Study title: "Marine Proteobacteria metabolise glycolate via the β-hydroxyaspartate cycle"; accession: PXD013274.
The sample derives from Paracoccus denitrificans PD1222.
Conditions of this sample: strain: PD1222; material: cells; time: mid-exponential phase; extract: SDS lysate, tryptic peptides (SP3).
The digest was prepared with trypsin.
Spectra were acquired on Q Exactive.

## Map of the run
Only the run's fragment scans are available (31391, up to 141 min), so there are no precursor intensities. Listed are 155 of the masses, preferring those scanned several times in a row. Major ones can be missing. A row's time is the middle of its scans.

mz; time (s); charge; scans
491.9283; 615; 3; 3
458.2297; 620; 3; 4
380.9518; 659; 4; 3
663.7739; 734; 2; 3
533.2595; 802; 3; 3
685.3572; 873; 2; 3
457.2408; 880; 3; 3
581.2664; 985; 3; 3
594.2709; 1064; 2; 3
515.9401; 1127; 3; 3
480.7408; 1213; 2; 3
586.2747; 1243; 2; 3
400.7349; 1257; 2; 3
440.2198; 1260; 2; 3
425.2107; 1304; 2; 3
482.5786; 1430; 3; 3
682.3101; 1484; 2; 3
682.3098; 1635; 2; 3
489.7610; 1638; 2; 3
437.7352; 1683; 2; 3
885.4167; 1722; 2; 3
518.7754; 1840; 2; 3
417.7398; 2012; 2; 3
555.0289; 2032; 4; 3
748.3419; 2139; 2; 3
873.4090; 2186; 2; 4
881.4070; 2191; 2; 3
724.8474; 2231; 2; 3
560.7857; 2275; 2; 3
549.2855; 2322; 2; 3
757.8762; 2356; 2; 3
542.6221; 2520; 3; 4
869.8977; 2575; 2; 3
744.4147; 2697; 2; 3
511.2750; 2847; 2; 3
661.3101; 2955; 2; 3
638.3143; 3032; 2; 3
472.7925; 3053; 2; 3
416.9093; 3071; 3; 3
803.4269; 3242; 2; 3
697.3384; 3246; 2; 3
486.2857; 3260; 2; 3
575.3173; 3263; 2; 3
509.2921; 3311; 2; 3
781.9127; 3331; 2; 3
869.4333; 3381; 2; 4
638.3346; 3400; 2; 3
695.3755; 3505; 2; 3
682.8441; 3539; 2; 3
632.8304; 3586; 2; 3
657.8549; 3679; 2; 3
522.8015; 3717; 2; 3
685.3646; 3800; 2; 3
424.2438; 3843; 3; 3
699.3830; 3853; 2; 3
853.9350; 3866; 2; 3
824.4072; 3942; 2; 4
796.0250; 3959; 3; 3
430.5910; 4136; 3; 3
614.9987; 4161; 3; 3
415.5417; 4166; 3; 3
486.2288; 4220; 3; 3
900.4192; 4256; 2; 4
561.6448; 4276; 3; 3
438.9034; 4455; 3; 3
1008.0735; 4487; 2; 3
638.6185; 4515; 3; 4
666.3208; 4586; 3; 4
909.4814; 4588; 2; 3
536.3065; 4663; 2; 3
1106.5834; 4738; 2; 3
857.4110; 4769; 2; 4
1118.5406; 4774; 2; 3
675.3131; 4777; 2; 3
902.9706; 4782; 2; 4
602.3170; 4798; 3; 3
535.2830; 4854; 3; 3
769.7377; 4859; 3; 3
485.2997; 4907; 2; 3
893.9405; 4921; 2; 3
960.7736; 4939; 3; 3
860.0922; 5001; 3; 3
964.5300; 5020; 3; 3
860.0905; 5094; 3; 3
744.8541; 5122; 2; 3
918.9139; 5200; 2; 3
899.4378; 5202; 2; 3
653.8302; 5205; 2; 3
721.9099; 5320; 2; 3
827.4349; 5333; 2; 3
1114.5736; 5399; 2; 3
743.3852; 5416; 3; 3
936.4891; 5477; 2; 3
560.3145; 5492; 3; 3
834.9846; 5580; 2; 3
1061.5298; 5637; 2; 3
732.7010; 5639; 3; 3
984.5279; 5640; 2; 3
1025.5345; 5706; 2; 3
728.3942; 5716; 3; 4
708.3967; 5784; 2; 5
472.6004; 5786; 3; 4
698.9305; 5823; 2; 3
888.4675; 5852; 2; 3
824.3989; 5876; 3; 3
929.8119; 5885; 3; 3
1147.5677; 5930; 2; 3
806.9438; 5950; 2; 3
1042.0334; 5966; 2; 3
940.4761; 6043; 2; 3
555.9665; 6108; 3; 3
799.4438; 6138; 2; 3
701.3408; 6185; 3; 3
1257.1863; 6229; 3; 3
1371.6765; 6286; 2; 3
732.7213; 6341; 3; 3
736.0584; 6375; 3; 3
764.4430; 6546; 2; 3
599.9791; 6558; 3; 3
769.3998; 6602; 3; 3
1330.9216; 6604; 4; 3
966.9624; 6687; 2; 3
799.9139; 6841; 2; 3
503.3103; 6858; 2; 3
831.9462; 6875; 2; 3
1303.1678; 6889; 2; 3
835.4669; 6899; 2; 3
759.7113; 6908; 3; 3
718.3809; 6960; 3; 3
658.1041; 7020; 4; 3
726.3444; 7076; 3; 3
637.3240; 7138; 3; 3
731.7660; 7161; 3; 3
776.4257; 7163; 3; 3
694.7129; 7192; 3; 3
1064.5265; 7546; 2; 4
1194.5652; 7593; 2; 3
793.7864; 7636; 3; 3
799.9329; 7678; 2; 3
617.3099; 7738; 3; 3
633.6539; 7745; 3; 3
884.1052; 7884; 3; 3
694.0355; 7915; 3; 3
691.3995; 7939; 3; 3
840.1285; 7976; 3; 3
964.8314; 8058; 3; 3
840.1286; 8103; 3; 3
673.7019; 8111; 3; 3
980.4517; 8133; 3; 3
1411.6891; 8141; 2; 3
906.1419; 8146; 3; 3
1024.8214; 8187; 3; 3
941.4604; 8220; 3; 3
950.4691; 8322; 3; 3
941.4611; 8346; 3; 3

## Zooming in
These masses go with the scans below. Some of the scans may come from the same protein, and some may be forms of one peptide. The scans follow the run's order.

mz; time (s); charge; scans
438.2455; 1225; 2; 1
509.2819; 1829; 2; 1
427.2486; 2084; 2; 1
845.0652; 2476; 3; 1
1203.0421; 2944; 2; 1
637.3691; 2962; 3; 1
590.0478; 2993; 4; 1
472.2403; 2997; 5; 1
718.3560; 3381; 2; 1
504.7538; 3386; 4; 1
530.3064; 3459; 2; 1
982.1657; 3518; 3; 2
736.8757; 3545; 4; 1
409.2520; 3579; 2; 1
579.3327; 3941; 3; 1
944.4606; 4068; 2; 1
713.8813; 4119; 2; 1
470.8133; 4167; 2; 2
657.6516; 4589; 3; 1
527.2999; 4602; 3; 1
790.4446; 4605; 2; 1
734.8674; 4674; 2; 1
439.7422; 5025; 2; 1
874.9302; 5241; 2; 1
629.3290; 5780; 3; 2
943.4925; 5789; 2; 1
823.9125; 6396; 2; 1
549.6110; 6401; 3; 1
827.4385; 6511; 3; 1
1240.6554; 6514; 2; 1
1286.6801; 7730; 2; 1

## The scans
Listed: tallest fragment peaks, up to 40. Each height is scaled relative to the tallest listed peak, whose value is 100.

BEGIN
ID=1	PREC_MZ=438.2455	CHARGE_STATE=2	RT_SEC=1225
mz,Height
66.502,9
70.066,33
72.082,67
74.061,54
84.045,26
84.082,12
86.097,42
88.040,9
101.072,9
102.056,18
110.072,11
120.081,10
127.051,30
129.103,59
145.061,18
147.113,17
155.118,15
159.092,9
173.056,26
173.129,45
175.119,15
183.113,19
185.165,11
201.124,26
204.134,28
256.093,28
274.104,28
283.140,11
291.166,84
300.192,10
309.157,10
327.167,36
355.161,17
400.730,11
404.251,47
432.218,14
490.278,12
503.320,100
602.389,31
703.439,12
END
Peak identities: y1 (147.113), y2 (204.134), y3 (291.166), y4 (404.251), y5 (503.320), y6 (602.389), y7 (703.439), b2 (173.056), b3 (274.104), y1-H2O (129.103), y8-H2O²⁺ (400.730), b3-H2O (256.093), b4-H2O (355.161), a2 (145.061), TV-CO internal (173.129), TV-H2O internal (183.113), TV internal (201.124), TVV internal (300.192), Imm-V (72.082), Imm-T (74.061), Imm-K-NH3 (84.082), Imm-L/I (86.097), Imm-D (88.040)
Match: GDTVVISGK
Conf.: confident

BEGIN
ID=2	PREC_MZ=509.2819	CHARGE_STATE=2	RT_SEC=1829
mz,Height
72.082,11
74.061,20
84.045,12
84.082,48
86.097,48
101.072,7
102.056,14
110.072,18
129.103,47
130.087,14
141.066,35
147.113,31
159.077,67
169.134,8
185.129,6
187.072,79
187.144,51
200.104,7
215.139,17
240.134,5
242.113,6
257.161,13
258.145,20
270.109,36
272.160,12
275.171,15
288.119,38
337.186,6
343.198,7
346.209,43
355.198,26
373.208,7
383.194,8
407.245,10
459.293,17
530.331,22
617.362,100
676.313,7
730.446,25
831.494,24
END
Peak identities: y1 (147.113), y2 (275.171), y3 (346.209), y4 (459.293), y5 (530.331), y6 (617.362), y7 (730.446), y8 (831.494), b2 (187.072), b3 (288.119), y1-H2O (129.103), y1-NH3 (130.087), y2-H2O (257.161), y2-NH3 (258.145), y8-H2O²⁺ (407.245), b3-H2O (270.109), b4-H2O (383.194), a2 (159.077), AI internal (185.129), TL-CO internal (187.144), AQ internal (200.104), TL internal (215.139), LSA internal (272.160), SAIA internal (343.198), TLSA internal (373.208), Imm-T (74.061), Imm-E-H2O (84.045), Imm-K-NH3 (84.082), Imm-L/I (86.097), Imm-Q (101.072), Imm-E (102.056)
Match: GETLSAIAQK
Conf.: confident

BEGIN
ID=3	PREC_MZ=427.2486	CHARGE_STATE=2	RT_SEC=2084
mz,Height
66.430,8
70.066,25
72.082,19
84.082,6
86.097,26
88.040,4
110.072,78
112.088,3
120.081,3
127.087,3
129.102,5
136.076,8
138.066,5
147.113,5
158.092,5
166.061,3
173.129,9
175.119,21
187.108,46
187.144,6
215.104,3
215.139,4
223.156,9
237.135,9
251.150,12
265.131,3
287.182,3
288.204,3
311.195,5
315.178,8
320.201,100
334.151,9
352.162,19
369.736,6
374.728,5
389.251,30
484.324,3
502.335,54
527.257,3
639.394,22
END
Peak identities: y1 (175.119), y2 (288.204), y3 (389.251), y4 (502.335), y5 (639.394), y5²⁺ (320.201), y6²⁺ (369.736), b2 (215.104), b3 (352.162), y1-NH3 (158.092), y4-H2O (484.324), y5-H2O²⁺ (311.195), b3-H2O (334.151), a1 (88.040), a2 (187.108), LT-CO internal (187.144), LT internal (215.139), HL-CO internal (223.156), VH internal (237.135), HL internal (251.150), Imm-V (72.082), Imm-L/I (86.097), Imm-H (110.072), Imm-R-NH3 (112.088)
Match: DVHLTLR
Conf.: confident

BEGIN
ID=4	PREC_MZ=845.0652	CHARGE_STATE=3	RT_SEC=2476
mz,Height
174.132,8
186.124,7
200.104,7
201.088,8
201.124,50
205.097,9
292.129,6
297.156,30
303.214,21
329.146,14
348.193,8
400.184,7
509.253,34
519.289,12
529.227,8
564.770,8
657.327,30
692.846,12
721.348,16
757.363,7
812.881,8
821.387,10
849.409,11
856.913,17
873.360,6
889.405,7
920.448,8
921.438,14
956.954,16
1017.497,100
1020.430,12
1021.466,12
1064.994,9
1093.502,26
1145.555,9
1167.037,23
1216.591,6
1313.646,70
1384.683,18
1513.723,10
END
Peak identities: y2 (303.214), y4 (519.289), y6 (721.348), y7 (849.409), y8 (920.448), y9 (1017.497), y9²⁺ (509.253), y10 (1145.555), y11 (1216.591), y12 (1313.646), y12²⁺ (657.327), y13 (1384.683), y13²⁺ (692.846), y14 (1513.723), y14²⁺ (757.363), y16²⁺ (856.913), y17²⁺ (921.438), y18²⁺ (956.954), y19²⁺ (1021.466), y20²⁺ (1064.994), y21²⁺ (1093.502), y22²⁺ (1167.037), b2 (201.124), b3 (348.193), y10-NH3²⁺ (564.770), y15-NH3²⁺ (812.881), AQ internal (200.104), EA internal (201.088), FG internal (205.097), FGS internal (292.129), PAQ internal (297.156), EAQ internal (329.146), AEAQ internal (400.184)
Match: SLFGSEAEAQEAPAQPAQSDTDRK
Conf.: confident

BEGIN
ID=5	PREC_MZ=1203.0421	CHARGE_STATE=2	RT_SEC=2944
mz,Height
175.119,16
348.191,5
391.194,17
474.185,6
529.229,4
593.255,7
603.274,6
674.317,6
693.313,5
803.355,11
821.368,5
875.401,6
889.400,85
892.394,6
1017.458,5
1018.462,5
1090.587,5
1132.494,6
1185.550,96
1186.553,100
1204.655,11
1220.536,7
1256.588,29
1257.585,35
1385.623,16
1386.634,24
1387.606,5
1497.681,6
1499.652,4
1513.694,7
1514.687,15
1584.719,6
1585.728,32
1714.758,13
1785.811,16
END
Compared with scan 4, the neutral mass is about 128.10 Da lighter. Recurring here: scan 4's b3. Moved by the same mass: that scan's y4 to 391.194 (y3 here), y6 to 593.255 (y5 here), y9 to 889.400 (y8 here), y10 to 1017.458 (y9 here), y12 to 1185.550 (y11 here).
Peak identities: y1 (175.119), y3 (391.194), y5 (593.255), y8 (889.400), y9 (1017.458), y11 (1185.550), y12 (1256.588), y13 (1385.623), y13²⁺ (693.313), y14 (1513.694), y15 (1584.719), b3 (348.191), b8 (821.368), b9 (892.394), b12 (1220.536), b6-H2O (603.274), b7-H2O (674.317), b8-H2O (803.355), b15-NH3 (1499.652), y9 isotope (1018.462), y11 isotope (1186.553), y12 isotope (1257.585), y13 isotope (1386.634)
Match: SLFGSEAEAQEAPAQPAQSDTDR
Conf.: confident

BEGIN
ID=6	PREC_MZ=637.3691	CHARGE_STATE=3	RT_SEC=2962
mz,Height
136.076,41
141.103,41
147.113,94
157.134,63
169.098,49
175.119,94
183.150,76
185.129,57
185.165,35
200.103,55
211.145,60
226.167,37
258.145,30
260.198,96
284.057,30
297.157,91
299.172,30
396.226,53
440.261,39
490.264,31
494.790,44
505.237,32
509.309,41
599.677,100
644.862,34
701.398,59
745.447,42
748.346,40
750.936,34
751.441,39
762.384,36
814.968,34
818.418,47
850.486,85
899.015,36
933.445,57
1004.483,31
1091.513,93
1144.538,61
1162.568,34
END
Peak identities: y1 (147.113), y2 (260.198), y7 (745.447), y9²⁺ (494.790), y12²⁺ (644.862), y13²⁺ (701.398), y14²⁺ (750.936), y15²⁺ (814.968), y16²⁺ (850.486), y17²⁺ (899.015), y17³⁺ (599.677), b2 (211.145), b5 (509.309), a2 (183.150), PAQ internal (297.157), AQV internal (299.172), PAQV internal (396.226), y14²⁺ isotope (751.441)
Match: LPAQVIGKDDKTDVAVLK
Conf.: confident

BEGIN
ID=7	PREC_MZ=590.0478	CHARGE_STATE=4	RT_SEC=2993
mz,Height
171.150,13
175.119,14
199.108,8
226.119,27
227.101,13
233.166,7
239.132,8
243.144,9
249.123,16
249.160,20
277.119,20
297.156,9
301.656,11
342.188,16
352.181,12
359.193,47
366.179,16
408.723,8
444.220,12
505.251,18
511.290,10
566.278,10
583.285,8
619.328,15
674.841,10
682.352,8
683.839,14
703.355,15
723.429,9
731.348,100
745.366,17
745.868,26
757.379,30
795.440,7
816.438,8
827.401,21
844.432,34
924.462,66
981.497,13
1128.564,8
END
Peak identities: y3 (359.193), y5 (583.285), y7 (827.401), y8 (924.462), y11²⁺ (619.328), y12²⁺ (683.839), y13²⁺ (757.379), b3 (342.188), b4 (505.251), b5²⁺ (301.656), b6 (731.348), b6²⁺ (366.179), b7 (844.432), y12-H2O²⁺ (674.841), a6 (703.355), a7 (816.438), PE-CO internal (199.108), PE internal (227.101), NK internal (243.144), FE-CO internal (249.123), FE internal (277.119), PMLSH internal (566.278)
Match: ANRYPEIFEANKPMLSHPDK
Conf.: confident

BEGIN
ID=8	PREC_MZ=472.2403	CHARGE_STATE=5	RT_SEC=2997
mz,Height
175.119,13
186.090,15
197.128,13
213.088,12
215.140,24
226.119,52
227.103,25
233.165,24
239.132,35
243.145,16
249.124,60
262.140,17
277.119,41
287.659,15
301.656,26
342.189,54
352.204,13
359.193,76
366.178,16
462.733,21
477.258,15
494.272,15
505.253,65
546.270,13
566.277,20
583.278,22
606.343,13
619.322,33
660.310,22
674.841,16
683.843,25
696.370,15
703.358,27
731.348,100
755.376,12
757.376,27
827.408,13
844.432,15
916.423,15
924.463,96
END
The same neutral mass as scan 7, in a different charge state and at about the same time. The peaks in common include scan 7's b7, y3, y5, y7, y8, y11²⁺, y12²⁺ and y13²⁺.
Peak identities: y2 (262.140), y3 (359.193), y5 (583.278), y6 (696.370), y7 (827.408), y8 (924.463), y8²⁺ (462.733), y11²⁺ (619.322), y12²⁺ (683.843), y13²⁺ (757.376), b2 (186.090), b3 (342.189), b4 (505.253), b5²⁺ (301.656), b6 (731.348), b6²⁺ (366.178), b7 (844.432), y12-H2O²⁺ (674.841), a4 (477.258), PD internal (213.088), PE internal (227.103), NK internal (243.145), FE-CO internal (249.124), FE internal (277.119), RYPE internal (546.270), PMLSH internal (566.277)
Match: ANRYPEIFEANKPMLSHPDK
Conf.: confident

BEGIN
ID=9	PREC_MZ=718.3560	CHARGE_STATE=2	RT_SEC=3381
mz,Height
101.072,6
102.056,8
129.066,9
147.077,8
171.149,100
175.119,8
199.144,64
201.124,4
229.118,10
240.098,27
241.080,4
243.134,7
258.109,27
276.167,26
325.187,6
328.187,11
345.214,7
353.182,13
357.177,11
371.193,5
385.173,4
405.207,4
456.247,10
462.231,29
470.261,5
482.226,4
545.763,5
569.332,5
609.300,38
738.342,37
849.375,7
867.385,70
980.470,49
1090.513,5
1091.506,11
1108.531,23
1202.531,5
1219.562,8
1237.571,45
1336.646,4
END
Peak identities: y1 (175.119), y2 (276.167), y3 (405.207), y4 (462.231), y5 (609.300), y6 (738.342), y7 (867.385), y8 (980.470), y9 (1108.531), y10 (1237.571), y11 (1336.646), b2 (199.144), b3 (328.187), b4 (456.247), b5 (569.332), y7-H2O (849.375), y8-NH3²⁺ (482.226), y9-H2O (1090.513), y9-NH3 (1091.506), y9-H2O²⁺ (545.763), y10-H2O (1219.562), a2 (171.149), VE-CO internal (201.124), VE internal (229.118), EQ-H2O internal (240.098), LE internal (243.134), EQ internal (258.109), EQL-H2O internal (353.182), VEQ internal (357.177), EQL internal (371.193), VEQL internal (470.261), Imm-Q (101.072), Imm-E (102.056)
Match: VVEQLEEFGETR
Conf.: confident

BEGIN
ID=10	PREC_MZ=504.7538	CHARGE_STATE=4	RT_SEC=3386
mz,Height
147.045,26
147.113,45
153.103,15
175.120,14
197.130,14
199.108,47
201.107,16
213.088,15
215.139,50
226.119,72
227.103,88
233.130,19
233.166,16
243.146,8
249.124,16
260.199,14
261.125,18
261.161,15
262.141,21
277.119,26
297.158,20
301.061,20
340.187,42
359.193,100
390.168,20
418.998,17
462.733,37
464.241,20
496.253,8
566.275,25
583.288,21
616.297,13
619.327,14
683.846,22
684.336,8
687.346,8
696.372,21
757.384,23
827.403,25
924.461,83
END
Relative to scan 7, this peptide measures about 341.18 Da lighter. Shared peaks include scan 7's y3, y5, y7, y8, y11²⁺, y12²⁺ and y13²⁺. Shifted by that mass: scan 7's b6 to 390.168 (b3 here).
Peak identities: y1 (147.113), y2 (262.141), y3 (359.193), y4 (496.253), y5 (583.288), y6 (696.372), y7 (827.403), y8 (924.461), y8²⁺ (462.733), y11²⁺ (619.327), y12²⁺ (683.846), y13²⁺ (757.384), b2 (261.125), b3 (390.168), a2 (233.130), PE-CO internal (199.108), PD internal (213.088), PE internal (227.103), IF-CO internal (233.166), NK internal (243.146), FE-CO internal (249.124), IF internal (261.161), FE internal (277.119), PEI internal (340.187), PMLSH internal (566.275), PEIFE internal (616.297)
Match: YPEIFEANKPMLSHPDK
Conf.: confident

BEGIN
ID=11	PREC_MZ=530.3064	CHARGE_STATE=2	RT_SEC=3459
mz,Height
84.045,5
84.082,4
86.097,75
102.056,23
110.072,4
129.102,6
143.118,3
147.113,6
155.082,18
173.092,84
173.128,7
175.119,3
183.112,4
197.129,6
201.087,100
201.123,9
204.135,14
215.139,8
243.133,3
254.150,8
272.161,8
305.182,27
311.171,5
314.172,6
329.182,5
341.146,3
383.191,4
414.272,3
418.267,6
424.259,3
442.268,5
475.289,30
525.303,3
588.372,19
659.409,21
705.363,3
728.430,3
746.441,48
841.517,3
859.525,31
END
Peak identities: y1 (147.113), y2 (204.135), y3 (305.182), y4 (418.267), y5 (475.289), y6 (588.372), y7 (659.409), y8 (746.441), y9 (859.525), b2 (201.087), b3 (314.172), y1-H2O (129.102), y8-H2O (728.430), y9-H2O (841.517), b4-H2O (383.191), a2 (173.092), LS-CO internal (173.128), LS-H2O internal (183.112), LT-H2O internal (197.129), LS internal (201.123), LT internal (215.139), EL internal (243.133), LSA-H2O internal (254.150), LSA internal (272.161), SALG internal (329.182), Imm-E-H2O (84.045), Imm-K-NH3 (84.082), Imm-L/I (86.097), Imm-E (102.056)
Match: AELSALGLTGK
Conf.: confident

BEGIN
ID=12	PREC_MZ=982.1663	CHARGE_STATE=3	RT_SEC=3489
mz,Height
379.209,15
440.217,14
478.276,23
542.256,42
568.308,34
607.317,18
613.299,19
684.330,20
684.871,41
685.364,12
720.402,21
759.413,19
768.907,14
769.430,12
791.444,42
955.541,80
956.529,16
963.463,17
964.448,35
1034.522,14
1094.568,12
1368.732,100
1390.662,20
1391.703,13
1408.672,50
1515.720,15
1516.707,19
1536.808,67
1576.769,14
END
Peak identities: y6 (759.413), y8 (955.541), y12 (1368.732), y12²⁺ (684.871), y14 (1536.808), y14²⁺ (768.907), b4 (379.209), b5 (478.276), b6 (607.317), b7 (720.402), b8 (791.444), b11 (1034.522), b15 (1408.672), b17 (1576.769), b15-H2O (1390.662)
Match: GIAHVELADGAGSETPAPSTQPVFHTVQK
Conf.: probable

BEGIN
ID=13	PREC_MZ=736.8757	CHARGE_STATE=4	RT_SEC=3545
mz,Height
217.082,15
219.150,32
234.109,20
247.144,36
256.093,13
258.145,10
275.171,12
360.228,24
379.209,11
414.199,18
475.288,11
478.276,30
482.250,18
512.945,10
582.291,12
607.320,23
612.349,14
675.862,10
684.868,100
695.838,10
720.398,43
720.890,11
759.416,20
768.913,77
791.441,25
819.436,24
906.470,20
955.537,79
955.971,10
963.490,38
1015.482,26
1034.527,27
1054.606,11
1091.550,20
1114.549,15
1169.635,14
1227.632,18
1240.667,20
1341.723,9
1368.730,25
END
Same neutral mass as scan 12, at another charge. Shared peaks include that scan's b7, b8, b11, y6, y8, y12, y12²⁺ and y14²⁺.
Peak identities: y2 (275.171), y4 (475.288), y5 (612.349), y6 (759.416), y8 (955.537), y12 (1368.730), y12²⁺ (684.868), y14²⁺ (768.913), y14³⁺ (512.945), y15²⁺ (819.436), b4 (379.209), b5 (478.276), b6 (607.320), b7 (720.398), b8 (791.441), b9 (906.470), b10 (963.490), b10²⁺ (482.250), b11 (1034.527), b12 (1091.550), y2-NH3 (258.145), y12-H2O²⁺ (675.862), b15-H2O²⁺ (695.838), SE internal (217.082), VF-CO internal (219.150), VF internal (247.144), PSTQ internal (414.199), PAPSTQ internal (582.291)
Match: GIAHVELADGAGSETPAPSTQPVFHTVQK
Conf.: confident

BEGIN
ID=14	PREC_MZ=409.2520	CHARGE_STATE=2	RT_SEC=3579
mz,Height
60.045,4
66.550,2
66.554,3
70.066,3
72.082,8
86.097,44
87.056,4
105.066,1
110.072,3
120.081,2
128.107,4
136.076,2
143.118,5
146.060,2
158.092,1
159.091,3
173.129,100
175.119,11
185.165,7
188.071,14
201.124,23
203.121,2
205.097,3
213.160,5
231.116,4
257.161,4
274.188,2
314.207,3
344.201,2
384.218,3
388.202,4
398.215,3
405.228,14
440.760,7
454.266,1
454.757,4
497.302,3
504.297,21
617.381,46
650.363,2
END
Peak identities: y1 (175.119), y2 (274.188), y3 (405.228), y4 (504.297), y5 (617.381), b2 (201.124), b3 (314.207), y1-NH3 (158.092), y2-NH3 (257.161), y3-NH3 (388.202), a1 (60.045), a2 (173.129), LV-CO internal (185.165), VM-CO internal (203.121), LV internal (213.160), VM internal (231.116), LVM internal (344.201), Imm-V (72.082), Imm-L/I (86.097)
Match: SILVMVR
Conf.: confident

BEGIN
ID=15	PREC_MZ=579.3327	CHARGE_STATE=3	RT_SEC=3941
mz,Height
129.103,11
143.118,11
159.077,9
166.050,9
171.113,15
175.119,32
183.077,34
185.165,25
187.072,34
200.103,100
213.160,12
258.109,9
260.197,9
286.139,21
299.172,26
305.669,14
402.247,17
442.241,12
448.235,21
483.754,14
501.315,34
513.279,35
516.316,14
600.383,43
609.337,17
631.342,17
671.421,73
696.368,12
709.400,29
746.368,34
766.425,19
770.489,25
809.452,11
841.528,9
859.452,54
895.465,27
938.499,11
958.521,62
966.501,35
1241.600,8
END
Peak identities: y1 (175.119), y3 (402.247), y4 (501.315), y5 (600.383), y6 (671.421), y7 (770.489), y8 (841.528), b4 (442.241), b5 (513.279), b6²⁺ (305.669), b7 (709.400), b8 (766.425), b9 (895.465), b9²⁺ (448.235), b10 (966.501), b10²⁺ (483.754), b13-H2O²⁺ (609.337), VA-CO internal (143.118), AD-CO internal (159.077), VA internal (171.113), AD internal (187.072), ADA internal (258.109), VAD internal (286.139)
Match: RVADAPVGEAVAVVVQR
Conf.: confident
Looks chimeric with: AQVIDDLIDR, charge 2, m/z 579.31; its peaks: b2 (200.103), b3 (299.172), y4 (516.316), y5 (631.342), y6 (746.368), y7 (859.452), y8 (958.521)

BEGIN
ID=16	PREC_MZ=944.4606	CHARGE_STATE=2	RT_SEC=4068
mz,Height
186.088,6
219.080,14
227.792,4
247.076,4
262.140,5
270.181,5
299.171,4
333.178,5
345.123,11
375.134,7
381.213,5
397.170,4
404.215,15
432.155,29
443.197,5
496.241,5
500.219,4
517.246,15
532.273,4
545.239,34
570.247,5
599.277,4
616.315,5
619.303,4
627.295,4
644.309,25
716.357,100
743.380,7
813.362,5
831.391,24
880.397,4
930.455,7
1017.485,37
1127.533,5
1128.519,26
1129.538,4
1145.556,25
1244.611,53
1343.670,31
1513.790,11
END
Peak identities: y2 (262.140), y3 (333.178), y4 (404.215), y6 (532.273), y7 (619.303), y8 (716.357), y9 (831.391), y10 (930.455), y11 (1017.485), y12 (1145.556), y13 (1244.611), y14 (1343.670), y16 (1513.790), b2 (247.076), b3 (375.134), b4 (432.155), b5 (545.239), b6 (644.309), b7 (743.380), y12-H2O (1127.533), y12-NH3 (1128.519), a2 (219.080), a5 (517.246), a6 (616.315), QG internal (186.088), GLV internal (270.181), QGL internal (299.171)
Match: DMQGLVVQSVDPSGAAADK
Conf.: confident

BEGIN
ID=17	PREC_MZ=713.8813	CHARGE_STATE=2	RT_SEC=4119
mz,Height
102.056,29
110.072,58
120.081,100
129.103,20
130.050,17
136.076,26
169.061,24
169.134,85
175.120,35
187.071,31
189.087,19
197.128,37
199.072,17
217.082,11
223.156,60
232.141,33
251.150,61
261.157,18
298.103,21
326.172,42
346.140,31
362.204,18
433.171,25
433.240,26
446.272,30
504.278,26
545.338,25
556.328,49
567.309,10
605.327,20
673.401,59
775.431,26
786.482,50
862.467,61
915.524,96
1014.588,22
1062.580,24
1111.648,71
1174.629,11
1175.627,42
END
Peak identities: y1 (175.120), y2 (232.141), y4 (446.272), y5 (545.338), y6 (673.401), y7 (786.482), y8 (915.524), y9 (1014.588), y10 (1111.648), y10²⁺ (556.328), b2 (187.071), b2-H2O (169.061), b3-H2O (298.103), a1 (102.056), EPV internal (326.172)
Match: EGEPVELQVTLGR
Conf.: confident

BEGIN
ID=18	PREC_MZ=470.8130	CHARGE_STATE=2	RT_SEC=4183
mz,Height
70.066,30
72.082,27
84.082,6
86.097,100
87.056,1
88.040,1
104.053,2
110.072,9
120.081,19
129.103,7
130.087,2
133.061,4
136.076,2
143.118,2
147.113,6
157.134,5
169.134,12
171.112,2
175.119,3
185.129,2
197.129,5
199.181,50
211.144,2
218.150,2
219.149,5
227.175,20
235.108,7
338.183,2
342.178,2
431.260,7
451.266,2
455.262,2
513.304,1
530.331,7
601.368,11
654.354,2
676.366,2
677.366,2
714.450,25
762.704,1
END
Peak identities: y1 (147.113), y4 (431.260), y5 (530.331), y6 (601.368), y7 (714.450), b2 (227.175), y1-H2O (129.103), y1-NH3 (130.087), y5-NH3 (513.304), a2 (199.181), AV-CO internal (143.118), LA-CO internal (157.134), AV internal (171.112), LA internal (185.129), AVGN internal (342.178), Imm-V (72.082), Imm-K-NH3 (84.082), Imm-L/I (86.097), Imm-N (87.056)
Match: LILAVGNIK
Conf.: confident

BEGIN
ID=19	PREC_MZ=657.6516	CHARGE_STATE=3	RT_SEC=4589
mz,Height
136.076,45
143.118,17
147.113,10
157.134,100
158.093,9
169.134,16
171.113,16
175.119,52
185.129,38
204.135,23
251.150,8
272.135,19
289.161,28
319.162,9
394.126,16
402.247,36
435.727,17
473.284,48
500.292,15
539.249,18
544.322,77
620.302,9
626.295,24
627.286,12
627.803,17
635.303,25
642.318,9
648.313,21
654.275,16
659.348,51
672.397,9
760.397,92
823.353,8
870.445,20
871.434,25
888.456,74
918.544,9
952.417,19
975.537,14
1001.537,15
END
Peak identities: y1 (175.119), y2 (289.161), y3 (402.247), y4 (473.284), y5 (544.322), y6 (659.348), y7 (760.397), y8 (888.456), y9 (1001.537), b2 (185.129), b8 (823.353), y1-NH3 (158.093), y2-NH3 (272.135), y6-NH3 (642.318), y8-H2O (870.445), y8-NH3 (871.434), y8-H2O²⁺ (435.727), a2 (157.134), YDD internal (394.126), Imm-Y (136.076)
Match: ALSGTYDDFIQTDAAINR
Conf.: confident

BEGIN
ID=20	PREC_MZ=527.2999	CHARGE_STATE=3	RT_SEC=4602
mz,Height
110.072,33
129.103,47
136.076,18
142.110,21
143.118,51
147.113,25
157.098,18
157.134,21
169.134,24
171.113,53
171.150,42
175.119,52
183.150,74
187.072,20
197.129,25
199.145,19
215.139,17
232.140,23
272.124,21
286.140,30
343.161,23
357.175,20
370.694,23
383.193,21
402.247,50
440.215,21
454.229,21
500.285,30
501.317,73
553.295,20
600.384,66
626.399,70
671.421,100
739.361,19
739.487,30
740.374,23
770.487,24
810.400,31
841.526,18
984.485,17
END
Relative to scan 15, the neutral mass is about 156.10 Da lighter. The peaks in common include that scan's y1, y3, y4, y5, y6, y7 and y8. Shifted by that mass: scan 15's b4 to 286.140 (b3 here), b5 to 357.175 (b4 here), b7 to 553.295 (b6 here), b9 to 739.361 (b8 here), b10 to 810.400 (b9 here).
Peak identities: y1 (175.119), y3 (402.247), y4 (501.317), y5 (600.384), y6 (671.421), y7 (770.487), y8 (841.526), b2 (171.113), b3 (286.140), b4 (357.175), b5 (454.229), b6 (553.295), b8 (739.361), b9 (810.400), a2 (143.118), VG-CO internal (129.103), VG internal (157.098), PV-CO internal (169.134), VV-CO internal (171.150), AD internal (187.072), PV internal (197.129), VV internal (199.145), DAPV internal (383.193)
Match: VADAPVGEAVAVVVQR
Conf.: confident

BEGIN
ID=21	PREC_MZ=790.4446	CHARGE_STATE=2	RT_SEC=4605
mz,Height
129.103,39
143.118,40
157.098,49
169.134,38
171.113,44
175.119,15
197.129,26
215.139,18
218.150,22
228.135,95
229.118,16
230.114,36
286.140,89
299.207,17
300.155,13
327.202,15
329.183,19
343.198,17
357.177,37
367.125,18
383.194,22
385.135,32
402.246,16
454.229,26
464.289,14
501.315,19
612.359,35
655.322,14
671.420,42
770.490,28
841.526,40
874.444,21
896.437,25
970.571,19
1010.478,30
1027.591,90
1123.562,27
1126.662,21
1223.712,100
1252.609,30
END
Same neutral mass as scan 20, in a different charge state and at about the same time. The peaks in common include scan 20's b4, b5, y1, y3, y4, y6, y7 and y8.
Peak identities: y1 (175.119), y3 (402.246), y4 (501.315), y6 (671.420), y7 (770.490), y8 (841.526), y9 (970.571), y10 (1027.591), y11 (1126.662), y12 (1223.712), y12²⁺ (612.359), b2 (171.113), b3 (286.140), b4 (357.177), b5 (454.229), a2 (143.118), a4 (329.183), VG-CO internal (129.103), VG internal (157.098), PV-CO internal (169.134), PV internal (197.129), VQ internal (228.135), EAV internal (300.155), VVQ internal (327.202), DAPV internal (383.194)
Match: VADAPVGEAVAVVVQR
Conf.: confident

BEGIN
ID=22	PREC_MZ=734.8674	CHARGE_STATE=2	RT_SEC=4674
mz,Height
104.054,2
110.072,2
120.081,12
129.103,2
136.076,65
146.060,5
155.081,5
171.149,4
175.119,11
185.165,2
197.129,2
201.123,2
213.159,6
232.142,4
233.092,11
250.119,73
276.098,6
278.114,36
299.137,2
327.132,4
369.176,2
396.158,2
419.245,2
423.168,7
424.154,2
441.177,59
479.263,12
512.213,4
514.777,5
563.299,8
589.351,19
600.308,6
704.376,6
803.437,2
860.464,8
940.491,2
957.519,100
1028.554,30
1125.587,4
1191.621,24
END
Peak identities: y1 (175.119), y3 (419.245), y5 (589.351), y6 (704.376), y7 (803.437), y8 (860.464), y9 (957.519), y9²⁺ (479.263), y10 (1028.554), y10²⁺ (514.777), y11 (1191.621), b2 (278.114), b3 (441.177), b4 (512.213), y9-NH3 (940.491), b3-H2O (423.168), b3-NH3 (424.154), a2 (250.119), PG internal (155.081), VL-CO internal (185.165), VL internal (213.159), YY-CO internal (299.137), YY internal (327.132), PGVD internal (369.176), Imm-M (104.054), Imm-Y (136.076)
Match: NYYAPGVDAVLMR
Conf.: confident

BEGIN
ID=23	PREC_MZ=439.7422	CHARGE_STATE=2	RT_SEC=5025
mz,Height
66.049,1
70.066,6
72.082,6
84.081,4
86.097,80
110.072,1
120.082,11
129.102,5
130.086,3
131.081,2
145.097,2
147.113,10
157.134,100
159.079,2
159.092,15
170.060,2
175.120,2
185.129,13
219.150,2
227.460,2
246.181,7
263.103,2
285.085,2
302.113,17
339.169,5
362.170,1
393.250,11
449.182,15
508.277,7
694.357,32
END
Peak identities: y1 (147.113), y2 (246.181), y3 (393.250), y4 (508.277), y5 (694.357), b2 (185.129), y1-H2O (129.102), y1-NH3 (130.086), y5-NH3²⁺ (339.169), a2 (157.134), DF internal (263.103), WD internal (302.113), DFV internal (362.170), WDF internal (449.182), Imm-V (72.082), Imm-K-NH3 (84.081), Imm-L/I (86.097), Imm-F (120.082), Imm-W (159.092)
Match: AIWDFVK
Conf.: confident

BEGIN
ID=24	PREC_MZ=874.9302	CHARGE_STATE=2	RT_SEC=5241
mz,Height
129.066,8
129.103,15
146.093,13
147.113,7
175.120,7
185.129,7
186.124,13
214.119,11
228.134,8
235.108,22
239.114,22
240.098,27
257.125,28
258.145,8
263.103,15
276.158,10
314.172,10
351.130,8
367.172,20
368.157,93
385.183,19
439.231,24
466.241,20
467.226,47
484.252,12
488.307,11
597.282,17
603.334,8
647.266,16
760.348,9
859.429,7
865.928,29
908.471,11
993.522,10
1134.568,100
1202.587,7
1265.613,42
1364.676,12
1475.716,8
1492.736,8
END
Peak identities: y1 (147.113), y2 (276.158), y4 (488.307), y5 (603.334), y8 (908.471), y10 (1134.568), y11 (1265.613), y12 (1364.676), y13 (1492.736), b2 (257.125), b3 (385.183), b4 (484.252), y1-H2O (129.103), y2-H2O (258.145), y13-NH3 (1475.716), b2-H2O (239.114), b2-NH3 (240.098), b3-H2O (367.172), b3-NH3 (368.157), b4-H2O (466.241), b4-NH3 (467.226), b5-H2O (597.282), precursor-H2O²⁺ (865.928), QV internal (228.134), SF internal (235.108), PESFAD internal (647.266)
Match: QQQVMPESFADLVEK
Conf.: confident

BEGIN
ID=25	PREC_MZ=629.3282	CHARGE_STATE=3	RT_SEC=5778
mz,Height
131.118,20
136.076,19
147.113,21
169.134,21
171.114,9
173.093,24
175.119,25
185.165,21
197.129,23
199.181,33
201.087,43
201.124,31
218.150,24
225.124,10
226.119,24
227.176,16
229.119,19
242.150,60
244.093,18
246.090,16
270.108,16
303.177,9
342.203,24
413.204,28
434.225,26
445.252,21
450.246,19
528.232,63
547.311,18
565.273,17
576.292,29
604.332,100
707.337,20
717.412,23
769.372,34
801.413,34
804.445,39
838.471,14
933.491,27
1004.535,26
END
Peak identities: y1 (147.113), y2 (218.150), y4 (434.225), y5 (547.311), y6 (604.332), y7 (717.412), y8 (804.445), y9 (933.491), y10 (1004.535), b2 (242.150), b7 (769.372), y2-NH3 (201.124), b2-NH3 (225.124), PV-CO internal (169.134), LG internal (171.114), AE-CO internal (173.093), PV internal (197.129), AE internal (201.087), QP internal (226.119), DI internal (229.119), PVTD internal (413.204), PVTDD internal (528.232)
Match: IQPVTDDIAESLGLSEAK
Conf.: confident

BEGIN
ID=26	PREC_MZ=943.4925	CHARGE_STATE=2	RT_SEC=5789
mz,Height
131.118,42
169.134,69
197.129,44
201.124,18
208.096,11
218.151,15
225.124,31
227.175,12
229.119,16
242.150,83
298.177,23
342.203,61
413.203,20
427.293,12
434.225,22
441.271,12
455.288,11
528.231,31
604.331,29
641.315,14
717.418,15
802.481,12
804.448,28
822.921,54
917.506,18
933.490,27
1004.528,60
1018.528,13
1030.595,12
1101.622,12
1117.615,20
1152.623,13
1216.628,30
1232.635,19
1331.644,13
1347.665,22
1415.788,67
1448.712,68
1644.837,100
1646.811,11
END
Same neutral mass as scan 25, at another charge and at about the same time. The peaks in common include scan 25's b2, y2, y4, y6, y7, y8, y9 and y10.
Peak identities: y2 (218.151), y4 (434.225), y6 (604.331), y7 (717.418), y8 (804.448), y9 (933.490), y10 (1004.528), y11 (1117.615), y12 (1232.635), y13 (1347.665), y14 (1448.712), y16 (1644.837), y16²⁺ (822.921), b2 (242.150), y2-NH3 (201.124), b2-NH3 (225.124), PV-CO internal (169.134), PV internal (197.129), DI internal (229.119), PVT internal (298.177), PVTD internal (413.203), PVTDD internal (528.231), PVTDDI internal (641.315)
Match: IQPVTDDIAESLGLSEAK
Conf.: confident
Looks chimeric with: LLDIVDPTPQTVDALM[Oxidation]K, charge 2, m/z 943.00; its peaks: b2 (227.175), b3 (342.203), b4 (455.288), y9 (1018.528), y11 (1216.628)

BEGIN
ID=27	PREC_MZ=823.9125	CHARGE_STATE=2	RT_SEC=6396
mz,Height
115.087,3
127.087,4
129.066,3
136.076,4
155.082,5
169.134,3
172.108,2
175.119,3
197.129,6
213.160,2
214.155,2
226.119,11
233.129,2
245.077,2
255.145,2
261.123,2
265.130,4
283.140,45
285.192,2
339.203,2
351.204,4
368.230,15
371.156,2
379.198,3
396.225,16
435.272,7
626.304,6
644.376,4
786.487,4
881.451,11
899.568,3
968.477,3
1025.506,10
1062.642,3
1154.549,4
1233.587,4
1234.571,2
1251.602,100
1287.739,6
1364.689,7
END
Peak identities: y1 (175.119), y3 (435.272), y7 (881.451), y8 (968.477), y9 (1025.506), y10 (1154.549), y11 (1251.602), y11²⁺ (626.304), y12 (1364.689), b2 (155.082), b3 (283.140), b4 (396.225), y11-H2O (1233.587), y11-NH3 (1234.571), b3-H2O (265.130), b4-NH3 (379.198), a2 (127.087), a3 (255.145), a4 (368.230), PQ internal (226.119), PQL internal (339.203), PEGS internal (371.156)
Match: GPQLPEGSPFSDLFR
Conf.: confident

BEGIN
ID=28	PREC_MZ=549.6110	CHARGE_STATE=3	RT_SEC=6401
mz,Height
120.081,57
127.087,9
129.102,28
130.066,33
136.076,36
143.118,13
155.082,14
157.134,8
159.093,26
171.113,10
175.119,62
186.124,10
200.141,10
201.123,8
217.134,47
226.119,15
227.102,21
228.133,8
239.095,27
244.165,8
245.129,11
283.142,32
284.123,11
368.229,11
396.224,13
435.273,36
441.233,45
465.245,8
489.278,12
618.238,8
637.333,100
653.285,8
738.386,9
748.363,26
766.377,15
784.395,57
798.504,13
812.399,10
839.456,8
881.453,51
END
Same neutral mass as scan 27, in a different charge state and at about the same time. Recurring here: scan 27's b2, b3, b4, y1, y3 and y7.
Peak identities: y1 (175.119), y3 (435.273), y5 (637.333), y6 (784.395), y7 (881.453), y7²⁺ (441.233), b2 (155.082), b3 (283.142), b4 (396.224), b8 (766.377), b8-H2O (748.363), a2 (127.087), a4 (368.229), PF-CO internal (217.134), PQ internal (226.119), PE internal (227.102), PF internal (245.129), PEG internal (284.123), Imm-F (120.081)
Match: GPQLPEGSPFSDLFR
Conf.: confident

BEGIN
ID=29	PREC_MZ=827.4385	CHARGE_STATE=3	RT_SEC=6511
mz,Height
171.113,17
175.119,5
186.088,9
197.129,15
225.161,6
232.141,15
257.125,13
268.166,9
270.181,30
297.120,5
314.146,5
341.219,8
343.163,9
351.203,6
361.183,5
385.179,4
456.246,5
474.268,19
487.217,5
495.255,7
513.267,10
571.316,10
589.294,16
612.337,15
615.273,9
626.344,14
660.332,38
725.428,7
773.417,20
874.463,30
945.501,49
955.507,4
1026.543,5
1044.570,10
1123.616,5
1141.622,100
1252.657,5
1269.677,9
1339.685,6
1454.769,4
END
Peak identities: y1 (175.119), y2 (232.141), y3 (361.183), y4 (474.268), y5 (589.294), y6 (660.332), y7 (773.417), y8 (874.463), y9 (945.501), y10 (1044.570), y11 (1141.622), y11²⁺ (571.316), y12 (1269.677), y14 (1454.769), b2 (171.113), b3 (270.181), b4 (341.219), b6 (513.267), b7 (612.337), b10 (955.507), b11 (1026.543), b14 (1339.685), y11-H2O (1123.616), y12-NH3 (1252.657), y12-H2O²⁺ (626.344), b6-H2O (495.255), GQ internal (186.088), PV internal (197.129), QQ internal (257.125), PVA internal (268.166), GQQ internal (314.146), VAGD internal (343.163)
Match: GLVAGDVITEAGQQPVATLADLEGR
Conf.: confident

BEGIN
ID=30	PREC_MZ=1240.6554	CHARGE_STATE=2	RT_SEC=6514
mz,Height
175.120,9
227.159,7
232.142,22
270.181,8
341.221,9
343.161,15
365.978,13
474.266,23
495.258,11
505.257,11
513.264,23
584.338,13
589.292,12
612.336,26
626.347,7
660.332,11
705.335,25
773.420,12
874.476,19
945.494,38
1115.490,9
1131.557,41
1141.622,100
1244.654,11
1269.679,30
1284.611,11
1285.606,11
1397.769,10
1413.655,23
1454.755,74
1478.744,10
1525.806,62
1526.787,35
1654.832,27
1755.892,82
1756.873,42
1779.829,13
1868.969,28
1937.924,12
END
The same neutral mass as scan 29, at another charge and at about the same time. Shared peaks include that scan's y5, y6, y7, y8, y9, y11, y12 and y14.
Peak identities: y1 (175.120), y2 (232.142), y4 (474.266), y5 (589.292), y6 (660.332), y7 (773.420), y8 (874.476), y9 (945.494), y11 (1141.622), y12 (1269.679), y14 (1454.755), y15 (1525.806), y16 (1654.832), y17 (1755.892), y18 (1868.969), b3 (270.181), b4 (341.221), b6 (513.264), b7 (612.336), y12-H2O²⁺ (626.347), b6-H2O (495.258), a7 (584.338), VAGD internal (343.161)
Match: GLVAGDVITEAGQQPVATLADLEGR
Conf.: confident

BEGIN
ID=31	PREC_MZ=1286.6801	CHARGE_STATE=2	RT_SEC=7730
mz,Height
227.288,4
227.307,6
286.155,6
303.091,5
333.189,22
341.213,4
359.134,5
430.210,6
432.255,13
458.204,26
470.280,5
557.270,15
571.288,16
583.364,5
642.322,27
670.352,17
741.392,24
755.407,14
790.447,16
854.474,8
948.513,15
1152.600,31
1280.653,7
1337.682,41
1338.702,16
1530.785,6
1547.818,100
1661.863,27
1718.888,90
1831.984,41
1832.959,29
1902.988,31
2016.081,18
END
Peak identities: y3 (333.189), y4 (432.255), y8 (790.447), y10 (948.513), y12 (1152.600), y13 (1280.653), y14 (1337.682), y16 (1547.818), y17 (1661.863), y18 (1718.888), y19 (1831.984), y20 (1902.988), y21 (2016.081), b4 (458.204), b5 (557.270), b6 (670.352), b7 (741.392), b8 (854.474), y16-NH3 (1530.785), a4 (430.210), WV internal (286.155), GDW internal (359.134)
Match: VGDWVLALGNPLGQGFSASTGIVSAR
Conf.: confident

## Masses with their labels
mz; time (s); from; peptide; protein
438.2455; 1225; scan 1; GDTVVISGK; Potassium binding protein Kbp (A1B3K2)
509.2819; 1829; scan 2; GETLSAIAQK; Potassium binding protein Kbp (A1B3K2)
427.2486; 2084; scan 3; DVHLTLR; Potassium binding protein Kbp (A1B3K2)
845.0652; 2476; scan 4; SLFGSEAEAQEAPAQPAQSDTDRK; Potassium binding protein Kbp (A1B3K2)
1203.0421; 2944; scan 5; SLFGSEAEAQEAPAQPAQSDTDR; Potassium binding protein Kbp (A1B3K2)
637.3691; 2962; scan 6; LPAQVIGKDDKTDVAVLK; Probable periplasmic serine endoprotease DegP-like (A1B1T9)
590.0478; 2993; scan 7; ANRYPEIFEANKPMLSHPDK; Potassium binding protein Kbp (A1B3K2)
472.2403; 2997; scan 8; ANRYPEIFEANKPMLSHPDK; Potassium binding protein Kbp (A1B3K2)
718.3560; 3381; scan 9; VVEQLEEFGETR; Probable periplasmic serine endoprotease DegP-like (A1B1T9)
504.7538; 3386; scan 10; YPEIFEANKPMLSHPDK; Potassium binding protein Kbp (A1B3K2)
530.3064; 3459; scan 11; AELSALGLTGK; Potassium binding protein Kbp (A1B3K2)
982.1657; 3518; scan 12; GIAHVELADGAGSETPAPSTQPVFHTVQK; Potassium binding protein Kbp (A1B3K2)
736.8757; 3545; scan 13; GIAHVELADGAGSETPAPSTQPVFHTVQK; Potassium binding protein Kbp (A1B3K2)
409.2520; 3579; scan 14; SILVMVR; Probable periplasmic serine endoprotease DegP-like (A1B1T9)
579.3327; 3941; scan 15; RVADAPVGEAVAVVVQR; Probable periplasmic serine endoprotease DegP-like (A1B1T9)
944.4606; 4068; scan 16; DMQGLVVQSVDPSGAAADK; Probable periplasmic serine endoprotease DegP-like (A1B1T9)
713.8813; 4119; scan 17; EGEPVELQVTLGR; Probable periplasmic serine endoprotease DegP-like (A1B1T9)
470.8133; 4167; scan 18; LILAVGNIK; Potassium binding protein Kbp (A1B3K2)
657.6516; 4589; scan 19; ALSGTYDDFIQTDAAINR; Probable periplasmic serine endoprotease DegP-like (A1B1T9)
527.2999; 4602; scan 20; VADAPVGEAVAVVVQR; Probable periplasmic serine endoprotease DegP-like (A1B1T9)
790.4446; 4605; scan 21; VADAPVGEAVAVVVQR; Probable periplasmic serine endoprotease DegP-like (A1B1T9)
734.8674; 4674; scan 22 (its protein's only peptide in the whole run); NYYAPGVDAVLMR; Ribosomal-protein-alanine acetyltransferase (A1AZE7) (rests on one peptide)
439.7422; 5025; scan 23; AIWDFVK; Potassium binding protein Kbp (A1B3K2)
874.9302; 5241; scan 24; QQQVMPESFADLVEK; Probable periplasmic serine endoprotease DegP-like (A1B1T9)
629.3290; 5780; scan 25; IQPVTDDIAESLGLSEAK; Probable periplasmic serine endoprotease DegP-like (A1B1T9)
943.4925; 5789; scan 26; IQPVTDDIAESLGLSEAK; Probable periplasmic serine endoprotease DegP-like (A1B1T9)
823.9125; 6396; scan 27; GPQLPEGSPFSDLFR; Probable periplasmic serine endoprotease DegP-like (A1B1T9)
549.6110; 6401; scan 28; GPQLPEGSPFSDLFR; Probable periplasmic serine endoprotease DegP-like (A1B1T9)
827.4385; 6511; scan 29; GLVAGDVITEAGQQPVATLADLEGR; Probable periplasmic serine endoprotease DegP-like (A1B1T9)
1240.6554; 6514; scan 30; GLVAGDVITEAGQQPVATLADLEGR; Probable periplasmic serine endoprotease DegP-like (A1B1T9)
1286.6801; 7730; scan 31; VGDWVLALGNPLGQGFSASTGIVSAR; Probable periplasmic serine endoprotease DegP-like (A1B1T9)

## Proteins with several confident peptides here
- Scans 1, 2, 3, 4, 5, 7, 8, 10, 11, 12, 13, 18 and 23: 11 peptides of Potassium binding protein Kbp (Pden_2004, A1B3K2). These scans cover residues 2-8, 13-36, 42-68, 78-125 and 130-149 of its 161 residues.
- Scans 6, 9, 14, 15, 16, 17, 19, 20, 21, 24, 25, 26, 27, 28, 29, 30 and 31: 13 peptides of Probable periplasmic serine endoprotease DegP-like (Pden_1382, A1B1T9). These scans cover residues 56-70, 91-105, 168-185, 205-230, 233-250, 293-304, 312-329, 369-398, 441-484 and 495-501 of its 514 residues.